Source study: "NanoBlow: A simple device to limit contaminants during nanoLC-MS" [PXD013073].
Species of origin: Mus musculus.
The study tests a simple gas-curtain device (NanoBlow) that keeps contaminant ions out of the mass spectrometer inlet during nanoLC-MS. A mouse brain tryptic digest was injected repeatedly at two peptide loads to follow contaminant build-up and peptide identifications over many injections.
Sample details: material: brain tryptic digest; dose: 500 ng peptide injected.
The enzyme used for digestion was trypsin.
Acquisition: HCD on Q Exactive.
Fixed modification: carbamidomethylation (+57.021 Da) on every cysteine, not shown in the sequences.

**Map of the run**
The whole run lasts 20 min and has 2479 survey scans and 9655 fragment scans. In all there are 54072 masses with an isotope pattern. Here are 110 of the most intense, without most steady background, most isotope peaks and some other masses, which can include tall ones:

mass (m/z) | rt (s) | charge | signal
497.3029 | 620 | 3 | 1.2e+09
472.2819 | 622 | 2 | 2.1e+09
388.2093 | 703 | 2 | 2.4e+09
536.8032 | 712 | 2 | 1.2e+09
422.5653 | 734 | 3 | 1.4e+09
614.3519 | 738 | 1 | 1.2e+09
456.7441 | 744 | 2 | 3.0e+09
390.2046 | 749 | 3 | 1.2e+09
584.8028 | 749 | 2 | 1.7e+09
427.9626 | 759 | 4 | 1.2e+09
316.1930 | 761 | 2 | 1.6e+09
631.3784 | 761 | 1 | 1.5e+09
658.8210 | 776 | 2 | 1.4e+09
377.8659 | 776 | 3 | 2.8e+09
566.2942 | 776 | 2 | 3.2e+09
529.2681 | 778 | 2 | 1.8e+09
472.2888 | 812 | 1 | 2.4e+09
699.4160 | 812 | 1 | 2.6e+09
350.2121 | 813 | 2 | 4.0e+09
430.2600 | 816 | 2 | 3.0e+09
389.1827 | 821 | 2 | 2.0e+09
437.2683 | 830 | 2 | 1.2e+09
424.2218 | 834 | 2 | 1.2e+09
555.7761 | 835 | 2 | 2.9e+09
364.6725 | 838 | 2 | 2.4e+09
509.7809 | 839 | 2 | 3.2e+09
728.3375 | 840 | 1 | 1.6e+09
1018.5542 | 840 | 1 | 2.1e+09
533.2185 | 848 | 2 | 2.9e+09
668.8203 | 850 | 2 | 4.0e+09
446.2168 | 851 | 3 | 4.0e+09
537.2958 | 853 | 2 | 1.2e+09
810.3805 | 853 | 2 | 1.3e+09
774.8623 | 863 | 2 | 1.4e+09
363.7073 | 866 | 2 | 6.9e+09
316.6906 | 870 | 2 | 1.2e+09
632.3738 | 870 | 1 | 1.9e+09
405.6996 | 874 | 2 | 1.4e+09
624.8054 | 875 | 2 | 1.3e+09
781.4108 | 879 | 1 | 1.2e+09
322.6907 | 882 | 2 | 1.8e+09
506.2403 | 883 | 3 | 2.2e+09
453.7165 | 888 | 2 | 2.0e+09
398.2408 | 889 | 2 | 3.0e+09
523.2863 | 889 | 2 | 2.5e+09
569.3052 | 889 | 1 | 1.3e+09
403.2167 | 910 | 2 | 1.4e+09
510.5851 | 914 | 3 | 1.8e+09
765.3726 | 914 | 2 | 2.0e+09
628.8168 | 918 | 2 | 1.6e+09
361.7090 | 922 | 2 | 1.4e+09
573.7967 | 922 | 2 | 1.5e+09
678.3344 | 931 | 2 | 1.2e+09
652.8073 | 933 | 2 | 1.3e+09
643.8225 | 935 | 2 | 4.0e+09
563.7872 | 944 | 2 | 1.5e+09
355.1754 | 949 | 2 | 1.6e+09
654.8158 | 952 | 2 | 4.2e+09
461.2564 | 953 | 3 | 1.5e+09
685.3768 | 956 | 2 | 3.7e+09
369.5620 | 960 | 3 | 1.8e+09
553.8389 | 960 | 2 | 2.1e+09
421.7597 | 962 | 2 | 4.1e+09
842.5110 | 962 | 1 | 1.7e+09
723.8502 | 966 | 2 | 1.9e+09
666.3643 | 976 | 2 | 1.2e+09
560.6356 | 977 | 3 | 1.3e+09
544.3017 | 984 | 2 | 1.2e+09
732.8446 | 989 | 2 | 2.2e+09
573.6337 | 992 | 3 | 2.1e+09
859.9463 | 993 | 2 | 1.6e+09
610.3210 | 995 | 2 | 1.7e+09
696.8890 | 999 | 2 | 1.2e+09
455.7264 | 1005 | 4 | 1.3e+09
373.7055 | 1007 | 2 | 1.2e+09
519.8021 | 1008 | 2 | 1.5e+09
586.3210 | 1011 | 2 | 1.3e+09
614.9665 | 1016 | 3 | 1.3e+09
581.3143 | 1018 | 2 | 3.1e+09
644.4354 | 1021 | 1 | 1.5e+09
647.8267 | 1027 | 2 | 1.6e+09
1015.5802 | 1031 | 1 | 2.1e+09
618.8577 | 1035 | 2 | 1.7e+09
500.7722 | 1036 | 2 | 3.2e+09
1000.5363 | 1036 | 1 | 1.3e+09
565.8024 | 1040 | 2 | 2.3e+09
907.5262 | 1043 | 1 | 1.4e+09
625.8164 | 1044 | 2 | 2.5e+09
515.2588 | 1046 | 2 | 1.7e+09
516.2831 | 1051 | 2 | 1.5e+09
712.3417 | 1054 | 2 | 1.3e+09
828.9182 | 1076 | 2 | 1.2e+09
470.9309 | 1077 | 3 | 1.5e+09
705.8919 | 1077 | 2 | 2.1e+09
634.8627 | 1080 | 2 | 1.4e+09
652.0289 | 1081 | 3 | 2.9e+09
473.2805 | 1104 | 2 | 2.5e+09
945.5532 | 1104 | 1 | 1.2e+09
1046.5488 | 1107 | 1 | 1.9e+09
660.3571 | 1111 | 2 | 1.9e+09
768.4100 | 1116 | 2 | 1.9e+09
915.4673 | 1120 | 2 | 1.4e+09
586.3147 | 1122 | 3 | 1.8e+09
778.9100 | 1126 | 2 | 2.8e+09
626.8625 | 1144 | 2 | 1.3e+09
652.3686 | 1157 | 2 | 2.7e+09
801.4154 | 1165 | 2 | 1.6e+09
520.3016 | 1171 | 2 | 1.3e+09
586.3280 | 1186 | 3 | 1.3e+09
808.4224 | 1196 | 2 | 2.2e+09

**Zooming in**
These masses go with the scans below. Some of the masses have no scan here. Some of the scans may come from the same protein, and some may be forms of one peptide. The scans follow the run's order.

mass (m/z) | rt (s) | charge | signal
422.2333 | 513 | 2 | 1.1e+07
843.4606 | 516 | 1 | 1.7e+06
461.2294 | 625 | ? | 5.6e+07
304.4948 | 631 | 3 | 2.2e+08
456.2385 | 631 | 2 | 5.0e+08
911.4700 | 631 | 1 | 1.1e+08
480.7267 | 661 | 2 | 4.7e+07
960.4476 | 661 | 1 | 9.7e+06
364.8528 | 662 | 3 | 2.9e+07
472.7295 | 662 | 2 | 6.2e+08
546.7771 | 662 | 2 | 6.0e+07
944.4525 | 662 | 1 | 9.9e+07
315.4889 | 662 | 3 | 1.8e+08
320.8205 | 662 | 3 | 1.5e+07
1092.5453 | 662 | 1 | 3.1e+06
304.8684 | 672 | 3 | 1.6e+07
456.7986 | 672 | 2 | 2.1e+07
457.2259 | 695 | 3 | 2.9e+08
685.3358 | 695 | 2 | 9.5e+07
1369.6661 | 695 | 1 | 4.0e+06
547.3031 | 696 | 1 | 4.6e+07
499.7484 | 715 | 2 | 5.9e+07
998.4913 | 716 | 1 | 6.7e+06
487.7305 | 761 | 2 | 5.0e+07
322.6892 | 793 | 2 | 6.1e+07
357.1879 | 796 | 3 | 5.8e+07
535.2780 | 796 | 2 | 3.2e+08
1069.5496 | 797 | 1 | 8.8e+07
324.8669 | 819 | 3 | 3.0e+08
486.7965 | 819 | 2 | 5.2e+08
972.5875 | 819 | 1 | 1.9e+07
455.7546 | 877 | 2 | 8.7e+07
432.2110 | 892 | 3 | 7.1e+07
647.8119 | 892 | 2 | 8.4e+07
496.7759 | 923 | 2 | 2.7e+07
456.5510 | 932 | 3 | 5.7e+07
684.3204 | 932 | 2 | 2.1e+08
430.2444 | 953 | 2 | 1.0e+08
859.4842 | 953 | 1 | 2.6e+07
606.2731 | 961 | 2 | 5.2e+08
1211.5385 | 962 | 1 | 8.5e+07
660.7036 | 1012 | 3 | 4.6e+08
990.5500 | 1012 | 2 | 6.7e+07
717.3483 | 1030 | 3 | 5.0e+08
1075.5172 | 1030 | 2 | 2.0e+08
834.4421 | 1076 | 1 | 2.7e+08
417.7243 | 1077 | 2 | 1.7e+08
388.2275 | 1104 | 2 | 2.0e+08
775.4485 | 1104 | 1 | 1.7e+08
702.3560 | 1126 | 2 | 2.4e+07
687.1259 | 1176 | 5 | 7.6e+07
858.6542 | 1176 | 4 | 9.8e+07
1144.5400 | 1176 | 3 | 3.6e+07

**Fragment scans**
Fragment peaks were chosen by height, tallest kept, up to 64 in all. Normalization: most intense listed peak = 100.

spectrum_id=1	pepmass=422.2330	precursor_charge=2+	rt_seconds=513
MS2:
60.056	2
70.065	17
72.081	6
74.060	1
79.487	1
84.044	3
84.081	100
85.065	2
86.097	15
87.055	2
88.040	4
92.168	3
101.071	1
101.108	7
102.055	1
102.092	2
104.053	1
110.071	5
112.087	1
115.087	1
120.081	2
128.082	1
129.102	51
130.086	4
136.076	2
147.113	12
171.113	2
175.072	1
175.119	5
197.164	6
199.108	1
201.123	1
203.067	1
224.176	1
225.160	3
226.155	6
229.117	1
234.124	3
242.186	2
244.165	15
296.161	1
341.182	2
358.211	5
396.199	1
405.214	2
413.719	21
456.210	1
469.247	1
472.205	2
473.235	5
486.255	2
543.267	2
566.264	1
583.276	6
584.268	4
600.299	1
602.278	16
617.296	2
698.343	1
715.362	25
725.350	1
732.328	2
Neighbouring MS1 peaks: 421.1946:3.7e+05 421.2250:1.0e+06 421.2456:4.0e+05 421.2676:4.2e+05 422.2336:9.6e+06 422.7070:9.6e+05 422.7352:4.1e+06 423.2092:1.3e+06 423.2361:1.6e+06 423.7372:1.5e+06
What each peak is: {"immonium P": 70.065, "immonium E-H2O": 84.044, "immonium K-NH3": 84.081, "immonium L/I": 86.097, "immonium N": 87.055, "immonium D": 88.040, "a1+": 101.108, "immonium E": 102.055, "y1-H2O+": 129.102, "y1-NH3+": 130.086, "y1+": 147.113, "b2-H2O+": 224.176, "b2-NH3+": 225.160, "y2-H2O+": 226.155, "b2+": 242.186, "y2+": 244.165, "y3-NH3+": 341.182, "y3+": 358.211, "precursor-NH3++": 413.719, "y4-NH3+": 456.210, "int. LEDN": 472.205, "y4+": 473.235, "b4+": 486.255, "b5-NH3+": 583.276, "y5-H2O+": 584.268, "b5+": 600.299, "y5+": 602.278, "y6+": 715.362}
Top hit: KLEDNPK
Conf.: 0.99

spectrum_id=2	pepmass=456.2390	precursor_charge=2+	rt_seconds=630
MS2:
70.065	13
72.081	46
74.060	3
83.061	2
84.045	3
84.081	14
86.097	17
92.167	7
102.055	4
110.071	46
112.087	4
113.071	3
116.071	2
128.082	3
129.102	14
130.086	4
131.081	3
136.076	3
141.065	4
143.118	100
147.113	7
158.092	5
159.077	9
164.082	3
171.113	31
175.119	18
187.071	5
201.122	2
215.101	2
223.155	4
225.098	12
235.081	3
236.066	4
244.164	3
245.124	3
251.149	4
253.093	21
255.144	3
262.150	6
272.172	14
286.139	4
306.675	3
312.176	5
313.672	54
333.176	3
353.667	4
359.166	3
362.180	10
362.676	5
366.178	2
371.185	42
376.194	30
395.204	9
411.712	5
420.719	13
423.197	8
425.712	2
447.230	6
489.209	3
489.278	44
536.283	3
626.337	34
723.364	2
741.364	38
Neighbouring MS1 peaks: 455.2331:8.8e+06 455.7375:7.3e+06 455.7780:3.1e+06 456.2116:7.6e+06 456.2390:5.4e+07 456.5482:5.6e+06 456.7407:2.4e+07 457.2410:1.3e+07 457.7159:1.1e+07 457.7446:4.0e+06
What each peak is: {"immonium V": 72.081, "immonium L/I": 86.097, "immonium H": 110.071, "immonium R-NH3": 112.087, "a2+": 143.118, "y1-NH3+": 158.092, "b2+": 171.113, "y1+": 175.119, "int. VD": 215.101, "int. HI-CO": 223.155, "int. DH-CO": 225.098, "y2-NH3+": 245.124, "int. HI": 251.149, "int. DH": 253.093, "y2+": 262.150, "b3+": 286.139, "y5++": 313.672, "y3-NH3+": 359.166, "y6-H2O++": 362.180, "y6-NH3++": 362.676, "int. DHI": 366.178, "y6++": 371.185, "y3+": 376.194, "a4+": 395.204, "y7-H2O++": 411.712, "y7++": 420.719, "b4+": 423.197, "precursor-H2O++": 447.230, "y4+": 489.278, "b5+": 536.283, "y5+": 626.337, "y6+": 741.364}
Top hit: AVDHINSR
Conf.: 0.99

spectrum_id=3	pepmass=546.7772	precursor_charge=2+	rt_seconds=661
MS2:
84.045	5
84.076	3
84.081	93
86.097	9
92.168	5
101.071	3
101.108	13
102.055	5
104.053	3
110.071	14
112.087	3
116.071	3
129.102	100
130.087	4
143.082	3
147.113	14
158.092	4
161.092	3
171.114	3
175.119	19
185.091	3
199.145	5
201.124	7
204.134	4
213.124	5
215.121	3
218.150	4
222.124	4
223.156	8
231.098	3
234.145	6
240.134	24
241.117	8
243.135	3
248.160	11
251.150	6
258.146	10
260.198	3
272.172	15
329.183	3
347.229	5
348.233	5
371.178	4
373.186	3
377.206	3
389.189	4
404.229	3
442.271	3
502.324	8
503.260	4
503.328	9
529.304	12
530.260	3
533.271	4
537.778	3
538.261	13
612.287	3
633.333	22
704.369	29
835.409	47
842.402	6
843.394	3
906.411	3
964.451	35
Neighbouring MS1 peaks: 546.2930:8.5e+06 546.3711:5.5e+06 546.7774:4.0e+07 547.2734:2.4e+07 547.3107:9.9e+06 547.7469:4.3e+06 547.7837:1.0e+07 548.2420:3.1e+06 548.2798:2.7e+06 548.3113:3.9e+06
What each peak is: {"immonium E-H2O": 84.045, "immonium K-NH3": 84.081, "a1+": 101.108, "immonium E": 102.055, "immonium M": 104.053, "immonium R-NH3": 112.087, "y1-NH3+": 158.092, "y1+": 175.119, "b2-H2O+": 240.134, "b2-NH3+": 241.117, "b2+": 258.146, "b3-H2O+": 371.178, "y3-NH3+": 373.186, "b3+": 389.189, "precursor-NH3++": 538.261, "y6+": 633.333, "y7+": 704.369, "y8+": 835.409, "y9+": 964.451}
Top hit: KEMASGVNTR
Conf.: 0.99

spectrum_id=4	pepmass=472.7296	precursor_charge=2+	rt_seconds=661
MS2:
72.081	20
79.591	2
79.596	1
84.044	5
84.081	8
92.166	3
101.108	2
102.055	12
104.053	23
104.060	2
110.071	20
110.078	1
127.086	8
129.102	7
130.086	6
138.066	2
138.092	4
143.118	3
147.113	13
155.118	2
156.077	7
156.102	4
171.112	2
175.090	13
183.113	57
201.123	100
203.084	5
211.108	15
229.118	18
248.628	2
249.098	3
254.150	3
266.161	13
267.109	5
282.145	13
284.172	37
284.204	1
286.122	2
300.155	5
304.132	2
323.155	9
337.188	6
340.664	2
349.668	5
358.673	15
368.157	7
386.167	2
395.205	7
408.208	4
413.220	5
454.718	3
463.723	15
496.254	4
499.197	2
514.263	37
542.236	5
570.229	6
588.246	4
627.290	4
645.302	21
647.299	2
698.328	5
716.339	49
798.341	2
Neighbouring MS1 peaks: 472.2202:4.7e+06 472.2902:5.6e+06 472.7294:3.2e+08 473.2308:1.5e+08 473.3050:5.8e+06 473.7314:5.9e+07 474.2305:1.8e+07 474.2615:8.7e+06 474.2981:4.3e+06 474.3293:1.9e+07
What each peak is: {"immonium V": 72.081, "immonium E-H2O": 84.044, "immonium K-NH3": 84.081, "immonium K": 101.108, "a1+": 102.055, "immonium M": 104.053, "immonium H": 110.071, "y1-H2O+": 129.102, "y1-NH3+": 130.086, "int. VA-CO": 143.118, "y1+": 147.113, "int. VA": 171.112, "int. AM-CO": 175.090, "a2+": 201.123, "int. AM": 203.084, "b2-H2O+": 211.108, "b2+": 229.118, "y4-H2O++": 248.628, "int. EH-H2O": 249.098, "y2-H2O+": 266.161, "int. EH": 267.109, "b3-H2O+": 282.145, "y2+": 284.172, "int. AMT-H2O": 286.122, "b3+": 300.155, "int. AMT": 304.132, "y5++": 323.155, "y6-H2O++": 349.668, "y6++": 358.673, "int. TEH": 368.157, "y3-H2O+": 395.205, "y7++": 408.208, "precursor-H2O++": 463.723, "y4-H2O+": 496.254, "int. MTEH": 499.197, "y4+": 514.263, "y5-H2O+": 627.290, "y5+": 645.302, "y6-H2O+": 698.328, "y6+": 716.339, "b7+": 798.341}
Top hit: EVAMTEHK
Conf.: 0.99

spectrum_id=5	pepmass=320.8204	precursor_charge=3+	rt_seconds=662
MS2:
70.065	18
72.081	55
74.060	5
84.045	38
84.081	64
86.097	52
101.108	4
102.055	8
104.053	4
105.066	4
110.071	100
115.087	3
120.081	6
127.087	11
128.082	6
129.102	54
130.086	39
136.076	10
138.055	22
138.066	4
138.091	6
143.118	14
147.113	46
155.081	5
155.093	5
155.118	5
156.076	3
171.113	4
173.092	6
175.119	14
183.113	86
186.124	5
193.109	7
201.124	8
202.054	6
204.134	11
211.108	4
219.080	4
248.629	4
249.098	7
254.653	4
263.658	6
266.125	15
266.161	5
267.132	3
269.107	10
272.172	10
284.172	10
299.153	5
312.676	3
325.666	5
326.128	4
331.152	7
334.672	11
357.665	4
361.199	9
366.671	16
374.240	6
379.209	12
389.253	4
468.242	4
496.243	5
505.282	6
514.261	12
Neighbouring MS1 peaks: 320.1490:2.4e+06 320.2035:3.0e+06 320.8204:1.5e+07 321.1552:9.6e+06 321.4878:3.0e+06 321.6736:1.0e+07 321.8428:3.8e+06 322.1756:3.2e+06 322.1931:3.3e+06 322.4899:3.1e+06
Relative to scan 4, the neutral mass is about 15.99 Da heavier. Shared peaks include scan 4's y1+, y2+ and y4+. Moved by the same mass, divided by the ion's charge: scan 4's y5++ to 331.152, y6++ to 366.671.
What each peak is: {"immonium V": 72.081, "y1++": 74.060, "immonium E-H2O": 84.045, "immonium K-NH3": 84.081, "immonium K": 101.108, "a1+": 102.055, "immonium M": 104.053, "immonium H": 110.071, "y1-H2O+": 129.102, "y1-NH3+": 130.086, "y1+": 147.113, "a2+": 201.124, "b2-H2O+": 211.108, "y4-H2O++": 248.629, "y2-H2O+": 266.161, "y2+": 284.172, "y5-CH4SO++": 299.153, "y5++": 331.152, "y6-CH4SO++": 334.672, "y6-H2O++": 357.665, "y6++": 366.671, "y4+": 514.261}
Top hit: EVAM(ox)TEHK
Conf.: 0.99

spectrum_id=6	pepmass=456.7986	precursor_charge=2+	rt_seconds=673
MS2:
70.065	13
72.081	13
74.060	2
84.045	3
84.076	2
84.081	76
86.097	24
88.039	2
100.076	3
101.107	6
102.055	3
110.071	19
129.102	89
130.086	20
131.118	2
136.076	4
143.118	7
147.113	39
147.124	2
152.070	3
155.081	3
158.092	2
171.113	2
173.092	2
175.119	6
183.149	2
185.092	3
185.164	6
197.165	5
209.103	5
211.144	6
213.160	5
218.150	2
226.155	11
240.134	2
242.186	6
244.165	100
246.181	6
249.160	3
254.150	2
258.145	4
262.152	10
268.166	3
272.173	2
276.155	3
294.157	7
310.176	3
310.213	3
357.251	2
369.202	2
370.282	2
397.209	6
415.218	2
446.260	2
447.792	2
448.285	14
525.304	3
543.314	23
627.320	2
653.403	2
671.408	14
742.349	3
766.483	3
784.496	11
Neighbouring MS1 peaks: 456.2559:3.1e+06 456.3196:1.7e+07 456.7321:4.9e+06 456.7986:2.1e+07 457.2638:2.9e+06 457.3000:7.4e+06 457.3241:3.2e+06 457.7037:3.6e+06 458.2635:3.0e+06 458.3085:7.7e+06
What each peak is: {"immonium P": 70.065, "immonium E-H2O": 84.045, "immonium K-NH3": 84.081, "immonium L/I": 86.097, "a1+": 101.107, "immonium E": 102.055, "y1-H2O+": 129.102, "y1-NH3+": 130.086, "y1+": 147.113, "b2+": 242.186, "y2-H2O+": 258.145, "int. PGL": 268.166, "y2+": 276.155, "b6-H2O++": 310.213, "b3+": 370.282, "int. PGLE": 397.209, "y4+": 446.260, "precursor-H2O++": 447.792, "precursor-NH3++": 448.285, "y5-H2O+": 525.304, "y5+": 543.314, "y6-H2O+": 653.403, "y6+": 671.408, "b7+": 766.483, "y7+": 784.496}
Top hit: KLKPGLEK
Conf.: 0.99

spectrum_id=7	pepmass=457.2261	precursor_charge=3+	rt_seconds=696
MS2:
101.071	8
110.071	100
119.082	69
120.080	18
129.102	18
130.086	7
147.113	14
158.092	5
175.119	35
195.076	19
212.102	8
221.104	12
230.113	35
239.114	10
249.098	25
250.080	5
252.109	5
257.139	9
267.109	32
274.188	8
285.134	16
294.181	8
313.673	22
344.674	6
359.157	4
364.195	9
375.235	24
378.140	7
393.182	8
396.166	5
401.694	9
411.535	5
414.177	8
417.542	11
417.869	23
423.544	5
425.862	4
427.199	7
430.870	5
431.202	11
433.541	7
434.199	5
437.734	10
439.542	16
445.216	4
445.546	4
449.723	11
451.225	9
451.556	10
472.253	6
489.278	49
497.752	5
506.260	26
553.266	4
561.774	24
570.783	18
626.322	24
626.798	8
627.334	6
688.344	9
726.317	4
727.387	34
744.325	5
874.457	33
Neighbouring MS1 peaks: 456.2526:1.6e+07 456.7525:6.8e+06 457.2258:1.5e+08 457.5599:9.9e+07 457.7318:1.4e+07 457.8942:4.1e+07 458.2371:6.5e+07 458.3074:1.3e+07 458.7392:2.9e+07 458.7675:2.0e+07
What each peak is: {"immonium Q": 101.071, "immonium H": 110.071, "immonium F": 120.080, "y1-NH3+": 158.092, "y1+": 175.119, "b2-H2O+": 212.102, "int. TH-H2O": 221.104, "b2+": 230.113, "int. TH": 239.114, "int. EH-H2O": 249.098, "int. HN": 252.109, "int. HF-CO": 257.139, "int. EH": 267.109, "y2+": 274.188, "int. HF": 285.134, "y5++": 313.673, "b3+": 359.157, "y6++": 364.195, "y3+": 375.235, "int. EHF-H2O": 396.166, "int. EHF": 414.177, "y10+++": 423.544, "y7++": 437.734, "precursor-H2O+++": 451.225, "precursor-NH3+++": 451.556, "y4-NH3+": 472.253, "y4+": 489.278, "y8-NH3++": 497.752, "y8++": 506.260, "y9-H2O++": 561.774, "y9++": 570.783, "b6-H2O+": 726.317, "y6+": 727.387, "b6+": 744.325, "y7+": 874.457}
Top hit: TQEHFTHNTVR
Conf.: 0.99

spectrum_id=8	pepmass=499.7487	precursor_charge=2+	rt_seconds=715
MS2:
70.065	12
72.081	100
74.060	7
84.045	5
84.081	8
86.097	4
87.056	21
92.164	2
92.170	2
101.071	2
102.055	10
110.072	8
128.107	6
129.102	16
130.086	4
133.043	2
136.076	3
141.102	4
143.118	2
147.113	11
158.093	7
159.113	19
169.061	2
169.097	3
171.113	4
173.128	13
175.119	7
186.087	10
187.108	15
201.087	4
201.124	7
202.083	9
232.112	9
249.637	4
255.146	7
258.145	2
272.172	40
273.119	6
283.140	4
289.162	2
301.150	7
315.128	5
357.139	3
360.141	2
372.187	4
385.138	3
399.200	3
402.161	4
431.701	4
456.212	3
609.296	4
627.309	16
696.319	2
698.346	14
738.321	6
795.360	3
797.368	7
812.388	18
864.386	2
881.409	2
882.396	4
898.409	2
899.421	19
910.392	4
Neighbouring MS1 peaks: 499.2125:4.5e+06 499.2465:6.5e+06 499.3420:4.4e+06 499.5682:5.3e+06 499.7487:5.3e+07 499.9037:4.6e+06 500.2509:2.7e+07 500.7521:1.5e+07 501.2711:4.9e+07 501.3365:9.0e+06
What each peak is: {"immonium P": 70.065, "immonium V": 72.081, "immonium E-H2O": 84.045, "immonium N": 87.056, "immonium E": 102.055, "y1-NH3+": 158.093, "a2+": 159.113, "b2-H2O+": 169.097, "y1+": 175.119, "int. NA": 186.087, "b2+": 187.108, "int. AE": 201.087, "int. SN": 202.083, "y4++": 249.637, "y2-NH3+": 255.146, "y2+": 272.172, "int. SNA": 273.119, "b3-H2O+": 283.140, "b3+": 301.150, "int. NAE": 315.128, "b4+": 372.187, "int. SNAE": 402.161, "y5-H2O+": 609.296, "y5+": 627.309, "y6+": 698.346, "y7-NH3+": 795.360, "y7+": 812.388, "y8-H2O+": 881.409, "y8-NH3+": 882.396, "y8+": 899.421}
Top hit: VSNAEPEPR
Conf.: 0.99

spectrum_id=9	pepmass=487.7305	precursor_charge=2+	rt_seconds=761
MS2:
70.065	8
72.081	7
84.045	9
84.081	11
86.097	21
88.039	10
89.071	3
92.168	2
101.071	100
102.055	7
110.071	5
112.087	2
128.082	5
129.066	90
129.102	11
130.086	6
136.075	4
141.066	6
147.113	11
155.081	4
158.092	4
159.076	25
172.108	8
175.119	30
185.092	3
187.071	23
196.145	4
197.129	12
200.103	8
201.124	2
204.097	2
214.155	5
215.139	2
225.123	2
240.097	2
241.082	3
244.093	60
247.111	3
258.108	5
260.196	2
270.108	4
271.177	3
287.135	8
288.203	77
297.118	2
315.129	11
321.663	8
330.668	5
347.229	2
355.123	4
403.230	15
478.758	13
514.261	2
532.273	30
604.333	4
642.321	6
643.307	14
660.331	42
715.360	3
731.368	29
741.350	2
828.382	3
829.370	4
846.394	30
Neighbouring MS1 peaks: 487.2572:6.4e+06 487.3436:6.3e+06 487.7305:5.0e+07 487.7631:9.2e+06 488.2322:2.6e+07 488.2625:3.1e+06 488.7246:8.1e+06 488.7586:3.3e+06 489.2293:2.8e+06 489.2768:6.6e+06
What each peak is: {"immonium E-H2O": 84.045, "immonium L/I": 86.097, "immonium D": 88.039, "a2+": 101.071, "immonium E": 102.055, "immonium R-NH3": 112.087, "b2+": 129.066, "y1-NH3+": 158.092, "int. AD-CO": 159.076, "int. AQ-CO": 172.108, "y1+": 175.119, "int. AD": 187.071, "int. AQ": 200.103, "int. QE-H2O": 240.097, "b3+": 244.093, "int. QE": 258.108, "y2-NH3+": 271.177, "a4+": 287.135, "y2+": 288.203, "b4-H2O+": 297.118, "b4+": 315.129, "y5-H2O++": 321.663, "y5++": 330.668, "y3+": 403.230, "y4-H2O+": 514.261, "y4+": 532.273, "y5-H2O+": 642.321, "y5-NH3+": 643.307, "y5+": 660.331, "y6+": 731.368, "y7-H2O+": 828.382, "y7-NH3+": 829.370, "y7+": 846.394}
Top hit: GADAQEDLR
Conf.: 0.99

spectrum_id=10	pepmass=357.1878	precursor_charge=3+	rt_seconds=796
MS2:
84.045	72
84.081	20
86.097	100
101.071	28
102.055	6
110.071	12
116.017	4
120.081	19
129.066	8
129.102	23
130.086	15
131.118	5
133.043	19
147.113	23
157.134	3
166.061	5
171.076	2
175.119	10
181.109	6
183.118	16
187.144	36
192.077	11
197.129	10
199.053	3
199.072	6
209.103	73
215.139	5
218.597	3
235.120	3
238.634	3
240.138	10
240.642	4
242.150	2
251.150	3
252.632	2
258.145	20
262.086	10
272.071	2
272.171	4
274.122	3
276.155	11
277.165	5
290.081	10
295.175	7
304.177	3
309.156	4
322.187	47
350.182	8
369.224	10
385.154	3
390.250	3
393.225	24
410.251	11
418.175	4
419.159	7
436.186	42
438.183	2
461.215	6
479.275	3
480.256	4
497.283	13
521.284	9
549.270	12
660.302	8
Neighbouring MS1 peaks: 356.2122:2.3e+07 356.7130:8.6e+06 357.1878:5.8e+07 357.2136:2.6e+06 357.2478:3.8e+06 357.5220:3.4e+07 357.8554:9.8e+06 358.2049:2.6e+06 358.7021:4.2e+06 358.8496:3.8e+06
What each peak is: {"immonium E-H2O": 84.045, "immonium K-NH3": 84.081, "immonium L/I": 86.097, "immonium Q": 101.071, "immonium E": 102.055, "immonium H": 110.071, "y1-H2O+": 129.102, "y1-NH3+": 130.086, "immonium C(cam)": 133.043, "y1+": 147.113, "a2+": 181.109, "b2+": 209.103, "y3++": 218.597, "int. QL": 242.150, "int. HI": 251.150, "b5-NH3++": 252.632, "y2-H2O+": 258.145, "int. CE-CO": 262.086, "int. CE-H2O": 272.071, "int. LC": 274.122, "y2+": 276.155, "int. CE": 290.081, "b3-H2O+": 304.177, "b3+": 322.187, "b4+": 393.225, "y3-H2O+": 418.175, "y3-NH3+": 419.159, "y3+": 436.186, "b5+": 521.284, "y4+": 549.270, "y5-NH3+": 660.302}
Top hit: AHIAQLCEK
Conf.: 0.99

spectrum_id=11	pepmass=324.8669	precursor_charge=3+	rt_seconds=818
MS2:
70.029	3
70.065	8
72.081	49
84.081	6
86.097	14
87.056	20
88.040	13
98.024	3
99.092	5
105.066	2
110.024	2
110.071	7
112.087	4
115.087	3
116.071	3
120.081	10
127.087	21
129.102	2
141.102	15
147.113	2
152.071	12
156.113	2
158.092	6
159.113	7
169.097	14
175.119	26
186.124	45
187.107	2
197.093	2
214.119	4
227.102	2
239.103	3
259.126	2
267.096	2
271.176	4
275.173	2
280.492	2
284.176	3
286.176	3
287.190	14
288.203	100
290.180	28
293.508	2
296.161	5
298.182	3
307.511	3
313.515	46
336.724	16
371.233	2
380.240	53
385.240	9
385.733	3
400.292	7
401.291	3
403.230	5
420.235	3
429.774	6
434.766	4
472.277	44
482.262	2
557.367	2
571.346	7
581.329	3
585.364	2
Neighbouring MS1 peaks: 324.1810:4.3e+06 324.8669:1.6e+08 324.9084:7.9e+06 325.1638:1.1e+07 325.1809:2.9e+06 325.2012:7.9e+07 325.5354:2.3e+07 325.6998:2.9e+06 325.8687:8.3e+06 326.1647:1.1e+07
What each peak is: {"immonium V": 72.081, "immonium L/I": 86.097, "a1+": 87.056, "immonium D": 88.040, "immonium R-NH3": 112.087, "y1-NH3+": 158.092, "int. VS-CO": 159.113, "int. VS-H2O": 169.097, "y1+": 175.119, "a2+": 186.124, "int. VS": 187.107, "b2-NH3+": 197.093, "b2+": 214.119, "y2-NH3+": 271.176, "int. K(me3)D": 286.176, "y4++": 287.190, "y2+": 288.203, "y5++": 336.724, "y6-H2O++": 371.233, "y6++": 380.240, "y3+": 403.230, "y7++": 429.774, "int. SVK(me3)D": 472.277}
Top hit: NVSVK(me3)DIR
Conf.: 0.90

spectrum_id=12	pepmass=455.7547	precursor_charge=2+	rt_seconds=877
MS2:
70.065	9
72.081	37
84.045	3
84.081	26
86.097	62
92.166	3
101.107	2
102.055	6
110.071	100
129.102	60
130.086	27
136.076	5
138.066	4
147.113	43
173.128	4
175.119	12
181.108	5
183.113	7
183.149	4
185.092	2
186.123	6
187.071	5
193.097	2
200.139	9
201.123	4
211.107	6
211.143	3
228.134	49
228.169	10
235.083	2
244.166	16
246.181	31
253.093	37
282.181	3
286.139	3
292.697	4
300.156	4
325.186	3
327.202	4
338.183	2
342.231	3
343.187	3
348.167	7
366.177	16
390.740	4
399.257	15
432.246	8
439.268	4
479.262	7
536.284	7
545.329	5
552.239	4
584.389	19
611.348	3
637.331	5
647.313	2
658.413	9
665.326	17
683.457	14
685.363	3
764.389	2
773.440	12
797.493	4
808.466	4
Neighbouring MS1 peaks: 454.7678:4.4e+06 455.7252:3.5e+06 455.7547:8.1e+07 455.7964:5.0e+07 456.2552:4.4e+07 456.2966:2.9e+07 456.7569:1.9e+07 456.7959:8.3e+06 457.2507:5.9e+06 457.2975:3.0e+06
What each peak is: {"immonium V": 72.081, "immonium E-H2O": 84.045, "immonium K-NH3": 84.081, "immonium L/I": 86.097, "immonium K": 101.107, "immonium E": 102.055, "immonium H": 110.071, "y1-H2O+": 129.102, "y1-NH3+": 130.086, "y1+": 147.113, "int. GE": 187.071, "y2-H2O+": 228.169, "b2-H2O+": 235.083, "y2+": 246.181, "b2+": 253.093, "int. GEV": 286.139, "int. IGE": 300.156, "a3+": 338.183, "b3-H2O+": 348.167, "b3+": 366.177, "y4+": 432.246, "b4+": 479.262, "b5+": 536.284, "y5+": 545.329, "a6+": 637.331, "b6-H2O+": 647.313, "y6+": 658.413, "b6+": 665.326, "b7+": 764.389, "y7+": 773.440}
Top hit: HDIIGEVK
Conf.: 0.99

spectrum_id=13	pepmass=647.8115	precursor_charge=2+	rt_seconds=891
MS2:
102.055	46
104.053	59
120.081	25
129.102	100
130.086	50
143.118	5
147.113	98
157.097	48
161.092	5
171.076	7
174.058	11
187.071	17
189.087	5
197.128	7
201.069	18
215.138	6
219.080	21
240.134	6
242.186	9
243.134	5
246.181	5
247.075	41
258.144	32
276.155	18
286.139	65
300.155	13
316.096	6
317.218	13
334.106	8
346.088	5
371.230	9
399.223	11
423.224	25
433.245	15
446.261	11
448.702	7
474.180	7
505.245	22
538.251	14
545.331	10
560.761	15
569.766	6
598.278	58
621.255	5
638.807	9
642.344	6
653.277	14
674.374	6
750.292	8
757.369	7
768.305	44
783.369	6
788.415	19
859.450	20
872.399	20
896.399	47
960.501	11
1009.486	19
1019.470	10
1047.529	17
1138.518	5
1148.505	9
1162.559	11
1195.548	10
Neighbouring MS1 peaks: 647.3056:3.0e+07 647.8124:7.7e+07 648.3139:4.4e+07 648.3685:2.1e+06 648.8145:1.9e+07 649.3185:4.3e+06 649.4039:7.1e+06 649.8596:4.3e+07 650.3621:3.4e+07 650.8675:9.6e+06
What each peak is: {"immonium E": 102.055, "immonium F": 120.081, "a2+": 129.102, "y1-NH3+": 130.086, "y1+": 147.113, "b2+": 157.097, "int. GE": 187.071, "int. EL-CO": 215.138, "int. LK": 242.186, "int. EL": 243.134, "a3+": 258.144, "y2+": 276.155, "b3+": 286.139, "int. GEL": 300.155, "int. DDD": 346.088, "a4+": 371.230, "b4+": 399.223, "y3+": 423.224, "y7++": 448.702, "int. KDDD": 474.180, "y8++": 505.245, "y4+": 538.251, "y9-H2O++": 560.761, "y9++": 569.766, "y10++": 598.278, "precursor-H2O++": 638.807, "b6+": 642.344, "y5+": 653.277, "y6-H2O+": 750.292, "b7+": 757.369, "y6+": 768.305, "b8+": 872.399, "y7+": 896.399, "y8+": 1009.486, "b9+": 1019.470, "y9+": 1138.518, "b10+": 1148.505, "y10+": 1195.548}
Top hit: VGELKDDDFEK
Conf.: 0.99

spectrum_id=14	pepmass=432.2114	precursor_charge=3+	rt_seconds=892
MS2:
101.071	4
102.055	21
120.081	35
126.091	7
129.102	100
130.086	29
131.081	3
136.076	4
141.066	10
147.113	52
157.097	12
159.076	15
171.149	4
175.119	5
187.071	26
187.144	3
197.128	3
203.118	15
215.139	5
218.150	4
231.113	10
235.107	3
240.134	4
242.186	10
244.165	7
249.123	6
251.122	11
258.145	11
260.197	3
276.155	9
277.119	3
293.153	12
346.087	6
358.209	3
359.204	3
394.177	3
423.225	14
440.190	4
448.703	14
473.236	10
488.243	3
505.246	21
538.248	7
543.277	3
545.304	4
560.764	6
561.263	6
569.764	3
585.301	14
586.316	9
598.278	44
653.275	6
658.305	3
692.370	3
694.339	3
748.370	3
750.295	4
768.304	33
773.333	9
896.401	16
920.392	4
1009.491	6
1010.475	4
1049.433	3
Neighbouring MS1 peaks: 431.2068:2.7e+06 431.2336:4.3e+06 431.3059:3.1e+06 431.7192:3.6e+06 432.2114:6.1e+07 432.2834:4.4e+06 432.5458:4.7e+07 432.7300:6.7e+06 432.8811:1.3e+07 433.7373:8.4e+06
The same neutral mass as scan 13, in a different charge state and at about the same time. Shared peaks include that scan's y5+, y6+, y7+, y7++, y8+, y8++, y9++ and y10++.
What each peak is: {"immonium E": 102.055, "immonium F": 120.081, "a2+": 129.102, "y1-NH3+": 130.086, "y1+": 147.113, "b2+": 157.097, "int. GE-CO": 159.076, "int. GE": 187.071, "int. LK": 242.186, "int. FE-CO": 249.123, "a3+": 258.145, "y2+": 276.155, "int. FE": 277.119, "int. DDD": 346.087, "y3+": 423.225, "y7-NH3++": 440.190, "y7++": 448.703, "y8++": 505.246, "y4+": 538.248, "y9-H2O++": 560.764, "y9-H2O++ 13C": 561.263, "y9++": 569.764, "y10++": 598.278, "y5+": 653.275, "y6-H2O+": 750.295, "y6+": 768.304, "y7+": 896.401, "y8+": 1009.491}
Top hit: VGELKDDDFEK
Conf.: 0.99

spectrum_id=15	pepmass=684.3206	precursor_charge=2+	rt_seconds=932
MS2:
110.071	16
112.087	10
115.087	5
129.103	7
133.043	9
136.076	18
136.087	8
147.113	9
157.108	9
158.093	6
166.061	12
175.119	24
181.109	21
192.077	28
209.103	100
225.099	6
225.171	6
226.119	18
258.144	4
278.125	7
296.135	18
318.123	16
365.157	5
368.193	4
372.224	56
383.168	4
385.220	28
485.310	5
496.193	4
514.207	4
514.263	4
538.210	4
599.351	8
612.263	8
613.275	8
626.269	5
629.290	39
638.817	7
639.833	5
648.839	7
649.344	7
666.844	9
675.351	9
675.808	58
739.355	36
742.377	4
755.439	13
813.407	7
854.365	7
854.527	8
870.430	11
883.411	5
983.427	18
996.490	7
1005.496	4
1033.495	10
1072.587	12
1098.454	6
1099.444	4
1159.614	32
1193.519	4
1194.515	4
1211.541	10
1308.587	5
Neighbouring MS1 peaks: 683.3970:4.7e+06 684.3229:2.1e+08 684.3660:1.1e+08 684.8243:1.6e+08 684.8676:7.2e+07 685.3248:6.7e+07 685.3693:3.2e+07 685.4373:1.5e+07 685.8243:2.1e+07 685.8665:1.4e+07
What each peak is: {"immonium R-NH3": 112.087, "immonium C(cam)": 133.043, "immonium Y": 136.076, "y1-H2O+": 157.108, "y1-NH3+": 158.093, "y1+": 175.119, "y2-NH3+": 318.123, "b3-NH3+": 368.193, "b3+": 385.220, "b4+": 514.263, "y4-NH3+": 538.210, "b5-NH3+": 612.263, "y5+": 626.269, "b5+": 629.290, "precursor-NH3++": 675.808, "y6+": 739.355, "b6+": 742.377, "b7+": 813.407, "b8+": 870.430, "y8+": 983.427, "a9+": 1005.496, "b9+": 1033.495, "y9+": 1098.454, "b10+": 1193.519, "y10-NH3+": 1194.515, "y10+": 1211.541}
Top hit: RLDEDLAGYCR
Conf.: 0.90

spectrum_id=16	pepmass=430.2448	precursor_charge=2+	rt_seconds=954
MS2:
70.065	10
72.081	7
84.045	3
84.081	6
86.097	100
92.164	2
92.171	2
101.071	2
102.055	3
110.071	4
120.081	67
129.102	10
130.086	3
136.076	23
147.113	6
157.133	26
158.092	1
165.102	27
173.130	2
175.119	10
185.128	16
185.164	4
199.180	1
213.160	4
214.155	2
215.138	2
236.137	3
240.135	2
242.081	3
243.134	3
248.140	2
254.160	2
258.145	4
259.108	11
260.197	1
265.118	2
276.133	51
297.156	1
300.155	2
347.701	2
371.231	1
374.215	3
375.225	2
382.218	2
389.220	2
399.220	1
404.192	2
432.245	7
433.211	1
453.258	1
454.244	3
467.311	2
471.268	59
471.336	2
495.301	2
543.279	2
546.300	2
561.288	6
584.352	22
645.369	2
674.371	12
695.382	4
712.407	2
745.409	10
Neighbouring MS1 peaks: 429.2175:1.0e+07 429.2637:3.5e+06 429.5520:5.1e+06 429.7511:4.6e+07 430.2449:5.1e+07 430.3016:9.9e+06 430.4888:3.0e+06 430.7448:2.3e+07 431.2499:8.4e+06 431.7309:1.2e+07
What each peak is: {"immonium P": 70.065, "immonium Q-NH3": 84.045, "immonium L/I": 86.097, "immonium Q": 101.071, "immonium F": 120.081, "y1-NH3+": 158.092, "y1+": 175.119, "y4++": 236.137, "a2+": 248.140, "b2-NH3+": 259.108, "b2+": 276.133, "int. PAQ": 297.156, "y3+": 374.215, "b3+": 389.220, "y4-H2O+": 453.258, "y4-NH3+": 454.244, "y4+": 471.268, "y5+": 584.352, "y6-NH3+": 695.382, "y6+": 712.407}
Top hit: FQIPAQR
Conf.: 0.99

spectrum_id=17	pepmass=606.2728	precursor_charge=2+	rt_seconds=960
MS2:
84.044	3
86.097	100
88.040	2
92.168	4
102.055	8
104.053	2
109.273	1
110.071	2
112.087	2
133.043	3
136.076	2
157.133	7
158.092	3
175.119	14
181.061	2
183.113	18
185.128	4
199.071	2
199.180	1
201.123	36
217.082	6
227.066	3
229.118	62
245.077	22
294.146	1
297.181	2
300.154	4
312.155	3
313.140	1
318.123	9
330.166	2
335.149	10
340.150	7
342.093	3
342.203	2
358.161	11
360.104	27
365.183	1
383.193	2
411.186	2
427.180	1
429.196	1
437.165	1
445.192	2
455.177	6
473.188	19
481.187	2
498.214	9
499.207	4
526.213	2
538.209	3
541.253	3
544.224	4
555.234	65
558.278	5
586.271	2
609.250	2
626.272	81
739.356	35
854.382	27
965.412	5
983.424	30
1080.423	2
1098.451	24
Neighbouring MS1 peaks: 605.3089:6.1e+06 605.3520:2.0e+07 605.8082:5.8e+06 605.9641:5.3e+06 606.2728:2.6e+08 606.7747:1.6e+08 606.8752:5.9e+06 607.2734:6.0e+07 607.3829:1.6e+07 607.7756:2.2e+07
Relative to scan 15, this peptide measures about 156.10 Da lighter. Recurring here: that scan's y1+, y5+, y6+, y8+ and y9+. Moved by the same mass: that scan's b3+ to 229.118 (b2+ here), b4+ to 358.161 (b3+ here), b5+ to 473.188 (b4+ here), b6+ to 586.271 (b5+ here).
What each peak is: {"immonium E-H2O": 84.044, "immonium L/I": 86.097, "immonium D": 88.040, "immonium E": 102.055, "immonium R-NH3": 112.087, "immonium C(cam)": 133.043, "immonium Y": 136.076, "int. LA-CO": 157.133, "y1-NH3+": 158.092, "y1+": 175.119, "int. LA": 185.128, "a2+": 201.123, "int. DE-CO": 217.082, "int. DE-H2O": 227.066, "b2+": 229.118, "int. DE": 245.077, "int. DLA": 300.154, "y2-NH3+": 318.123, "a3+": 330.166, "y2+": 335.149, "b3-H2O+": 340.150, "int. DED-H2O": 342.093, "b3+": 358.161, "int. DED": 360.104, "int. EDLA": 429.196, "a4+": 445.192, "b4-H2O+": 455.177, "b4+": 473.188, "y3-NH3+": 481.187, "y3+": 498.214, "y4-NH3+": 538.209, "y4+": 555.234, "a5+": 558.278, "b5+": 586.271, "y5-NH3+": 609.250, "y5+": 626.272, "y6+": 739.356, "y7+": 854.382, "y8-H2O+": 965.412, "y8+": 983.424, "y9+": 1098.451}
Top hit: LDEDLAGYCR
Conf.: 0.99

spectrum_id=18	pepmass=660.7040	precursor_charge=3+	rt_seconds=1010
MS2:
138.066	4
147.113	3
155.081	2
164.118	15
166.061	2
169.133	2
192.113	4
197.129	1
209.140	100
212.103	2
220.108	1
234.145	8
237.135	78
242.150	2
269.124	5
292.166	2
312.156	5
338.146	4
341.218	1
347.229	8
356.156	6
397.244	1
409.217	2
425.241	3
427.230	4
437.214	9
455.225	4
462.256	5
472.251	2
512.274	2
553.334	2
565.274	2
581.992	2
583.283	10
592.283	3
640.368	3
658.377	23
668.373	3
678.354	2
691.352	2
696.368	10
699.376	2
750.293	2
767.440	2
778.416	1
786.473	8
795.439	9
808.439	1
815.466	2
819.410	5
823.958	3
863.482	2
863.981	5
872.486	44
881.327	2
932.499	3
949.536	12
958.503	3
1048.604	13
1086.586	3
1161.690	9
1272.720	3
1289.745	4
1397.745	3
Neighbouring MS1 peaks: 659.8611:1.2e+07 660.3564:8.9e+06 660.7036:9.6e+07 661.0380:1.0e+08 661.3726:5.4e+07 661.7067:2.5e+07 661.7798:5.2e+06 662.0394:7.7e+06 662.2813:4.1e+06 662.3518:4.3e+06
What each peak is: {"y1+": 147.113, "int. PG": 155.081, "int. VP-CO": 169.133, "int. VP": 197.129, "a2+": 209.140, "int. PGG": 212.103, "y2+": 234.145, "b2+": 237.135, "int. QI": 242.150, "int. PGGG": 269.124, "int. YK": 292.166, "int. PVD": 312.156, "int. VQI": 341.218, "y3+": 347.229, "int. PGGGS": 356.156, "int. PVDL": 425.241, "int. PGGGSV": 455.225, "y4+": 462.256, "int. PVDLS": 512.274, "y17+++": 581.992, "b7+": 592.283, "y6-H2O+": 640.368, "y6+": 658.377, "b8+": 691.352, "y7+": 786.473, "b16-H2O++": 808.439, "b9+": 819.410, "y16++": 823.958, "y17-H2O++": 863.482, "y17++": 872.486, "b10+": 932.499, "y8+": 949.536, "y9+": 1048.604, "y10+": 1161.690, "y11-NH3+": 1272.720, "y11+": 1289.745}
Top hit: HVPGGGSVQIVYKPVDLSK
Conf.: 0.99

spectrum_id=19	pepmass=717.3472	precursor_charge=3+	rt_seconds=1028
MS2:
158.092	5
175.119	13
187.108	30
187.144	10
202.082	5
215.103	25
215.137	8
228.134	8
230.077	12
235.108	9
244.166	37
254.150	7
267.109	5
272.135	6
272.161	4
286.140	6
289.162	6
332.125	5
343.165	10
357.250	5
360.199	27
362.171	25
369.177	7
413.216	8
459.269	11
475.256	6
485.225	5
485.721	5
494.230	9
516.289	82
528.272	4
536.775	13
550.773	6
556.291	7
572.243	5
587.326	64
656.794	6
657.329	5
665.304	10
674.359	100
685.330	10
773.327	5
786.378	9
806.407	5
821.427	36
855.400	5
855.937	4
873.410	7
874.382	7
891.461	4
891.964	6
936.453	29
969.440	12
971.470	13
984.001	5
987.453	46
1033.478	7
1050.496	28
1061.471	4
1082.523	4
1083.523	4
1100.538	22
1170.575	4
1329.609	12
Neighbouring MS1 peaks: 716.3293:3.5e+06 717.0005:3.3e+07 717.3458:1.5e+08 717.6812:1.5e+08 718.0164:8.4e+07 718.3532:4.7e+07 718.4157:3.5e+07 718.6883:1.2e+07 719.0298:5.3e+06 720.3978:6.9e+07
What each peak is: {"y1-NH3+": 158.092, "y1+": 175.119, "a2+": 187.144, "int. SN": 202.082, "b2+": 215.137, "int. NI": 228.134, "int. ND": 230.077, "int. FS": 235.108, "a3+": 244.166, "b3-H2O+": 254.150, "int. HE": 267.109, "y2-NH3+": 272.135, "b3+": 272.161, "y2+": 289.162, "y3+": 360.199, "y4+": 459.269, "b9-H2O++": 485.225, "b9-NH3++": 485.721, "b9++": 494.230, "y5+": 516.289, "b10++": 550.773, "b5+": 556.291, "y6+": 587.326, "b12-NH3++": 656.794, "y7-NH3+": 657.329, "b12++": 665.304, "y7+": 674.359, "b6+": 685.330, "b7+": 786.378, "y8+": 821.427, "b8-H2O+": 855.400, "b8+": 873.410, "y9+": 936.453, "b9-H2O+": 969.440, "b9+": 987.453, "y10-NH3+": 1033.478, "y10+": 1050.496, "b10-H2O+": 1082.523, "b10-H2O+ 13C": 1083.523, "b10+": 1100.538, "b12+": 1329.609}
Top hit: LTGFHETSNINDFSAGVANR
Conf.: 0.99

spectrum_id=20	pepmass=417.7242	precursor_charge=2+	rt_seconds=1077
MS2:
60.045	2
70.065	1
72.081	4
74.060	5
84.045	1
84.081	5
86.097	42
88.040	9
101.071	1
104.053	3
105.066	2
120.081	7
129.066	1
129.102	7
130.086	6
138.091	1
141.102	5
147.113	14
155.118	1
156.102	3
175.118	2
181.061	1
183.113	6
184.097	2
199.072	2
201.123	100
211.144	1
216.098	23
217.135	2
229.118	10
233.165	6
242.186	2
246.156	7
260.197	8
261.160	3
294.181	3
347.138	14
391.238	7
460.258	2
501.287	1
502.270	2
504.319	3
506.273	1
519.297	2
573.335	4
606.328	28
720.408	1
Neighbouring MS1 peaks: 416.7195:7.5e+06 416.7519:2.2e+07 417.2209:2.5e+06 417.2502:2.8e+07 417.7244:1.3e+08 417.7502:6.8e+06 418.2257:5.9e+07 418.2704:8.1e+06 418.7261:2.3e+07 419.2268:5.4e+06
What each peak is: {"immonium S": 60.045, "immonium Q-NH3": 84.045, "immonium K-NH3": 84.081, "immonium L/I": 86.097, "a1+": 88.040, "immonium Q": 101.071, "immonium M": 104.053, "y1-H2O+": 129.102, "y1-NH3+": 130.086, "y1+": 147.113, "a2+": 201.123, "int. SQ": 216.098, "b2+": 229.118, "y2-H2O+": 242.186, "y2+": 260.197, "int. SQM": 347.138, "y3+": 391.238, "y4-H2O+": 501.287, "y4-NH3+": 502.270, "y4+": 519.297, "y5+": 606.328}
Top hit: DLSQMLK
Conf.: 0.99

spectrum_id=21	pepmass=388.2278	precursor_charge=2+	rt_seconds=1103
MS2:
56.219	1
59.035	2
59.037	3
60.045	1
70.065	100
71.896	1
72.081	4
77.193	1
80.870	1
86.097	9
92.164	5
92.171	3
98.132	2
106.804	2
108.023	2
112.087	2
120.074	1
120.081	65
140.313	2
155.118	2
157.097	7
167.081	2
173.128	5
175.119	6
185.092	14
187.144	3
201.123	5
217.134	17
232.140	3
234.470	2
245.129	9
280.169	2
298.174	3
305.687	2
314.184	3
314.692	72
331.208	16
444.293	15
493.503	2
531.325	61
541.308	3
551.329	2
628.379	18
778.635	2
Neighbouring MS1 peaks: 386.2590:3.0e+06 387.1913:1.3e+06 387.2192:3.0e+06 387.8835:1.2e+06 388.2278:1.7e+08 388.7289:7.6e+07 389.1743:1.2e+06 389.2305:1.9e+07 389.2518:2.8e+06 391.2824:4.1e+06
What each peak is: {"immonium S": 60.045, "immonium V": 72.081, "immonium L/I": 86.097, "immonium R-NH3": 112.087, "y1+": 175.119, "a2+": 217.134, "y2+": 232.140, "b2+": 245.129, "y3-NH3+": 314.184, "y3+": 331.208, "y4+": 444.293, "y5+": 531.325}
Top hit: MLSLVGR
Conf.: 0.99

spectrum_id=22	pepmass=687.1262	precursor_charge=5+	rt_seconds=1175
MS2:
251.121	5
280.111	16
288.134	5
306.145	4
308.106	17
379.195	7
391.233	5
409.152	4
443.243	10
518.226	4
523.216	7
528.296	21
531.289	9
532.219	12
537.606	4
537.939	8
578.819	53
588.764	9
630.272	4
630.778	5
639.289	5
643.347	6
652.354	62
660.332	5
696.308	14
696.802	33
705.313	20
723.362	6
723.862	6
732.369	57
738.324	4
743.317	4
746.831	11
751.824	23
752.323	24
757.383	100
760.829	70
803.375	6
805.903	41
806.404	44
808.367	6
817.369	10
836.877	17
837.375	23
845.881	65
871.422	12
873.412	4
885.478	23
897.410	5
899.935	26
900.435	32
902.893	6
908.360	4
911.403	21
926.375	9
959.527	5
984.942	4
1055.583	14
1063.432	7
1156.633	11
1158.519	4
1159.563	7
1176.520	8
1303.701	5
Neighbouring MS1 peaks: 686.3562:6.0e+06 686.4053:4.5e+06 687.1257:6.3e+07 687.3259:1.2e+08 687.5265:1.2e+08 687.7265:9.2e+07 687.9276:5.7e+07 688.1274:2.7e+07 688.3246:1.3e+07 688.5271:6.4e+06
What each peak is: {"int. FC-CO": 280.111, "int. FTG-H2O": 288.134, "int. FTG": 306.145, "int. FC": 308.106, "y6++": 379.195, "int. CFT": 409.152, "y7++": 443.243, "b9-H2O++": 523.216, "y9++": 528.296, "y4+": 531.289, "b9++": 532.219, "y13+++": 537.606, "y13+++ 13C": 537.939, "y10++": 578.819, "b10++": 588.764, "b11-NH3++": 630.778, "b11++": 639.289, "y11-H2O++": 643.347, "y11++": 652.354, "y5+": 660.332, "b12++": 696.802, "y12-H2O++": 723.362, "y12-NH3++": 723.862, "y12++": 732.369, "b13-H2O++": 751.824, "b13-NH3++": 752.323, "y6+": 757.383, "b13++": 760.829, "y13++": 805.903, "y13++ 13C": 806.404, "b14-H2O++": 808.367, "b14++": 817.369, "b15-H2O++": 836.877, "b15-NH3++": 837.375, "b15++": 845.881, "y14++": 871.422, "y7+": 885.478, "y15++": 899.935, "y15++ 13C": 900.435, "b16-NH3++": 902.893, "b8-H2O+": 908.360, "b16++": 911.403, "b8+": 926.375, "b17++": 984.942, "y9+": 1055.583, "b9+": 1063.432, "y10+": 1156.633, "b10+": 1176.520, "y11+": 1303.701}
Top hit: EGSSHNWQHITDQIGMFCFTGLKPEQVER
Conf.: 0.99

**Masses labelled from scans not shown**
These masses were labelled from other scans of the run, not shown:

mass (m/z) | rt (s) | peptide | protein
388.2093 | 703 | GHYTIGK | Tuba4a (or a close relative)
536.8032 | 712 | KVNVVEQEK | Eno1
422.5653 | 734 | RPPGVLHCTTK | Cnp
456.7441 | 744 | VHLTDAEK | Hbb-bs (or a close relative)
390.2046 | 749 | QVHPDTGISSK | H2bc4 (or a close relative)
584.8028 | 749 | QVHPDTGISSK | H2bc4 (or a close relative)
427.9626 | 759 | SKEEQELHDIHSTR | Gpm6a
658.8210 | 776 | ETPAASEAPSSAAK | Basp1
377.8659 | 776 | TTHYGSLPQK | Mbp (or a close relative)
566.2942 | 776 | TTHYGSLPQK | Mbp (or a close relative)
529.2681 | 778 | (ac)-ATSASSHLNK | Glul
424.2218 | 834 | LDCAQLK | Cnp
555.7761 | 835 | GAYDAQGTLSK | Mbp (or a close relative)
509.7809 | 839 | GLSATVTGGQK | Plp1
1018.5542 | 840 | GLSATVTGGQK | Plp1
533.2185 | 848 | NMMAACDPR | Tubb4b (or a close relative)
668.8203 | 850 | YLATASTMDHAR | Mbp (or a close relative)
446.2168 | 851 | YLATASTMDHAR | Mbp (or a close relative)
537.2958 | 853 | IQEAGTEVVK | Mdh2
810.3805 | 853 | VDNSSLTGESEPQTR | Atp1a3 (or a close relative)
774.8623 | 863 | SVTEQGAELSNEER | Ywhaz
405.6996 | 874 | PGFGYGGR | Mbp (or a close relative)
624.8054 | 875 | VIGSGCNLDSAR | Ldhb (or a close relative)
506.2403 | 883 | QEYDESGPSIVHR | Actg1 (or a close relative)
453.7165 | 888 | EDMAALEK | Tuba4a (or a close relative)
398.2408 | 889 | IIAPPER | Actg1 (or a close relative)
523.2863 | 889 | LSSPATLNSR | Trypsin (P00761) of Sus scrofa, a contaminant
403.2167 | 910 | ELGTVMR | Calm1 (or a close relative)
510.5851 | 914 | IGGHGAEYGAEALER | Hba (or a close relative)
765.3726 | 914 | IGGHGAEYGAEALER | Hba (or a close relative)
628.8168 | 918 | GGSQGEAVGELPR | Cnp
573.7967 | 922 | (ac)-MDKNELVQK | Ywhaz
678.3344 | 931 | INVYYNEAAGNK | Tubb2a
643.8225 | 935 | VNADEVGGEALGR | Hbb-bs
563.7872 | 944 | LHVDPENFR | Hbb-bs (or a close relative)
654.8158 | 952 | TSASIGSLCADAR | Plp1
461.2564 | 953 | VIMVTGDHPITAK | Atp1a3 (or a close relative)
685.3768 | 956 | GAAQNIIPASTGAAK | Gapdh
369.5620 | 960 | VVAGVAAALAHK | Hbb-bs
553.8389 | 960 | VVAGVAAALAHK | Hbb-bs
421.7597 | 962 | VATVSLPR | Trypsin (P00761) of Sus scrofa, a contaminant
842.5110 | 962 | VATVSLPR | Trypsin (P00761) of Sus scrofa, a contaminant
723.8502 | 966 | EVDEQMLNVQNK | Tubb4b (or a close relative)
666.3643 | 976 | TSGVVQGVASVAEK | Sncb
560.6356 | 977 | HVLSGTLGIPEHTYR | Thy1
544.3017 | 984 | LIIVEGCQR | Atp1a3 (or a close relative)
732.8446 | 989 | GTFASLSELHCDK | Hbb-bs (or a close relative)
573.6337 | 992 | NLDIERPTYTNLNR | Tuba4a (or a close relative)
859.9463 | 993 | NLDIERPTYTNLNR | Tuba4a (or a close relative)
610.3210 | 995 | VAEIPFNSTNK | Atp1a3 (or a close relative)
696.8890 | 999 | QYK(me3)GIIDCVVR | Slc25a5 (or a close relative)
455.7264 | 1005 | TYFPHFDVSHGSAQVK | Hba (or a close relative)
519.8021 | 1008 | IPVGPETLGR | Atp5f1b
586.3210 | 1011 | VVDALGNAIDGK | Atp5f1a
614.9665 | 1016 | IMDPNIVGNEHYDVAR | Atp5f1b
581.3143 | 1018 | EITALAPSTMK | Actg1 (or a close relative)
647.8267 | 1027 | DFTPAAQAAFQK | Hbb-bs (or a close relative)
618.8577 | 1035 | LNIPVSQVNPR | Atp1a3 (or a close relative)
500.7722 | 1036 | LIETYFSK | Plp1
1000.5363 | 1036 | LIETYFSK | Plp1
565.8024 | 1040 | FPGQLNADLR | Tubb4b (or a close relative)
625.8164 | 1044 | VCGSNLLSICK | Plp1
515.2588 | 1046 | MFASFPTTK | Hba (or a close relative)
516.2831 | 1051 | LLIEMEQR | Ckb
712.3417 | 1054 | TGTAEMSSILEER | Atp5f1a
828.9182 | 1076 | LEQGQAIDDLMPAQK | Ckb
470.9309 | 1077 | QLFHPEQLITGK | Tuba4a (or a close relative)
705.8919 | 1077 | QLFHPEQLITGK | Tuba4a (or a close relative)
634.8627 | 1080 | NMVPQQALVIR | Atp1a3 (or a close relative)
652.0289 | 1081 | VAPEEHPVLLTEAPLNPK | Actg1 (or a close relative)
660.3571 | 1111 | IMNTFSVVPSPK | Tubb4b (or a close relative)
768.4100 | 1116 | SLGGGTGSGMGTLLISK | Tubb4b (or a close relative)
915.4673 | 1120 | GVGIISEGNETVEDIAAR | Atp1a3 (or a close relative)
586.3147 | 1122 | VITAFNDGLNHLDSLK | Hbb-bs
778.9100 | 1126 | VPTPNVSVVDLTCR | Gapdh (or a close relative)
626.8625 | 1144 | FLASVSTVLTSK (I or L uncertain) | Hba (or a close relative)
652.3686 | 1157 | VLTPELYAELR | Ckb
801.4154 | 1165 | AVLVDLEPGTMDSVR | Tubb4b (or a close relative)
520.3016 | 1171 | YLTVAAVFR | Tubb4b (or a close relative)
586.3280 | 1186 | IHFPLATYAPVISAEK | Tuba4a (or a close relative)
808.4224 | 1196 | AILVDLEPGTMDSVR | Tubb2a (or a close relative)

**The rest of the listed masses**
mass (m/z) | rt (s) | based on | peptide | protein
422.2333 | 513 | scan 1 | KLEDNPK | Eef1a2
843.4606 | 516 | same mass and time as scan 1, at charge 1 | KLEDNPK | Eef1a2
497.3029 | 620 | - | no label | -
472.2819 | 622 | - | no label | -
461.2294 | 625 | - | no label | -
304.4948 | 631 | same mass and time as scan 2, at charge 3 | AVDHINSR | Eno2
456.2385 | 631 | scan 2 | AVDHINSR | Eno2
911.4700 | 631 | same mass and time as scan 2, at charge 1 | AVDHINSR | Eno2
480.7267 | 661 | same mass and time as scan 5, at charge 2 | EVAM(ox)TEHK | Atp1a3
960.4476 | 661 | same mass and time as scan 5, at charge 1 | EVAM(ox)TEHK | Atp1a3
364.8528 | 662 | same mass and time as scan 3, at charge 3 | KEMASGVNTR | Atp6v0a1
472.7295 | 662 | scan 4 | EVAMTEHK | Atp1a3
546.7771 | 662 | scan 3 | KEMASGVNTR | Atp6v0a1
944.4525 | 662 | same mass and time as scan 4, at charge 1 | EVAMTEHK | Atp1a3
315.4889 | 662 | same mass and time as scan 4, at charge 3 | EVAMTEHK | Atp1a3
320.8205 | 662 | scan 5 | EVAM(ox)TEHK | Atp1a3
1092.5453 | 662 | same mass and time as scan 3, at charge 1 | KEMASGVNTR | Atp6v0a1
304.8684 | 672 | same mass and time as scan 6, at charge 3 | KLKPGLEK | Cnp
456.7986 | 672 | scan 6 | KLKPGLEK | Cnp
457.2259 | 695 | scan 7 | TQEHFTHNTVR | Ppp3ca
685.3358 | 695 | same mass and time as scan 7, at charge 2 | TQEHFTHNTVR | Ppp3ca
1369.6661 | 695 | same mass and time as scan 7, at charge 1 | TQEHFTHNTVR | Ppp3ca
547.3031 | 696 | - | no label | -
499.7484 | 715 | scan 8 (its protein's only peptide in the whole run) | VSNAEPEPR | Septin8 (rests on one peptide)
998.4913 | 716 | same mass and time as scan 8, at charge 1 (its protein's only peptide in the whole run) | VSNAEPEPR | Septin8 (rests on one peptide)
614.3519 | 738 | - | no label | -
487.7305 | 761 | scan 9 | GADAQEDLR | Pacsin1
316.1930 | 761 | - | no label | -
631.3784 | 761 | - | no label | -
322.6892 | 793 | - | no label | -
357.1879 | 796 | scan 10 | AHIAQLCEK | Cltc
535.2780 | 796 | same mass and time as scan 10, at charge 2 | AHIAQLCEK | Cltc
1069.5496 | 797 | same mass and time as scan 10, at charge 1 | AHIAQLCEK | Cltc
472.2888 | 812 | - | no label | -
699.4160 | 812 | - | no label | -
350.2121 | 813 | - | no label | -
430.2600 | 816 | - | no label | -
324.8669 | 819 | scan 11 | NVSVK(me3)DIR | Eef1a2
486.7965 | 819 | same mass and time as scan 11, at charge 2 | NVSVK(me3)DIR | Eef1a2
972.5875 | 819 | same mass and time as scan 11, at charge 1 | NVSVK(me3)DIR | Eef1a2
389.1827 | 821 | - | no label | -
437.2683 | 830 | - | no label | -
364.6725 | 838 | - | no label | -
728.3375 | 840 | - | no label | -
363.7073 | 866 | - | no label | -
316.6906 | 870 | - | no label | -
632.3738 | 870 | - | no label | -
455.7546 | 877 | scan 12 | HDIIGEVK | Syt2
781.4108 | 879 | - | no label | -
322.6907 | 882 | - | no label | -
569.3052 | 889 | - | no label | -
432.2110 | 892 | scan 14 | VGELKDDDFEK | Map2k1
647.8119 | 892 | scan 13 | VGELKDDDFEK | Map2k1
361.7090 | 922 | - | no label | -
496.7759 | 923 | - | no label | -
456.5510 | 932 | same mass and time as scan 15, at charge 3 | RLDEDLAGYCR | Cnp
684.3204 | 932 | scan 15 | RLDEDLAGYCR | Cnp
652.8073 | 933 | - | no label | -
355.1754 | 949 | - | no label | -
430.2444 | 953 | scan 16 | FQIPAQR | Phyhip
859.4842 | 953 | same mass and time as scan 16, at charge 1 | FQIPAQR | Phyhip
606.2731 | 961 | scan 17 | LDEDLAGYCR | Cnp
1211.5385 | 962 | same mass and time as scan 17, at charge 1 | LDEDLAGYCR | Cnp
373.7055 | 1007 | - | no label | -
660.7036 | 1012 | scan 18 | HVPGGGSVQIVYKPVDLSK | Mapt
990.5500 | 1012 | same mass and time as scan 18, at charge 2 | HVPGGGSVQIVYKPVDLSK | Mapt
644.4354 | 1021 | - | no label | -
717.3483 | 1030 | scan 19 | LTGFHETSNINDFSAGVANR | Glul
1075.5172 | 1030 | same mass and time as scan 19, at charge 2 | LTGFHETSNINDFSAGVANR | Glul
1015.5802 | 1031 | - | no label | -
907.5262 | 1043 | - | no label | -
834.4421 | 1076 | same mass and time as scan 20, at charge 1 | DLSQMLK | Stxbp1 (or a close relative)
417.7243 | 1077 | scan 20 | DLSQMLK | Stxbp1 (or a close relative)
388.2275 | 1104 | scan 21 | MLSLVGR | Atp5f1b
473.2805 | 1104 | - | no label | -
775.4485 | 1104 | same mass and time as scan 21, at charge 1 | MLSLVGR | Atp5f1b
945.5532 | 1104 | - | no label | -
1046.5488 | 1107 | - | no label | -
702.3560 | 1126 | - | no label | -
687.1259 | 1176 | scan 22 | EGSSHNWQHITDQIGMFCFTGLKPEQVER | Got2
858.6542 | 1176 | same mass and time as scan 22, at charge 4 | EGSSHNWQHITDQIGMFCFTGLKPEQVER | Got2
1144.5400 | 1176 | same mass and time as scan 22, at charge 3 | EGSSHNWQHITDQIGMFCFTGLKPEQVER | Got2

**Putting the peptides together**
- Scans 1 and 11: 2 peptides of Elongation factor 1-alpha 2 (Eef1a2, P62631). These scans cover residues 314-321 and 386-392 of its 463 residues.
- Scans 6, 15 and 17: 3 peptides of 2',3'-cyclic-nucleotide 3'-phosphodiesterase (Cnp, P16330). These scans cover residues 102-112 and 175-182 of its 420 residues.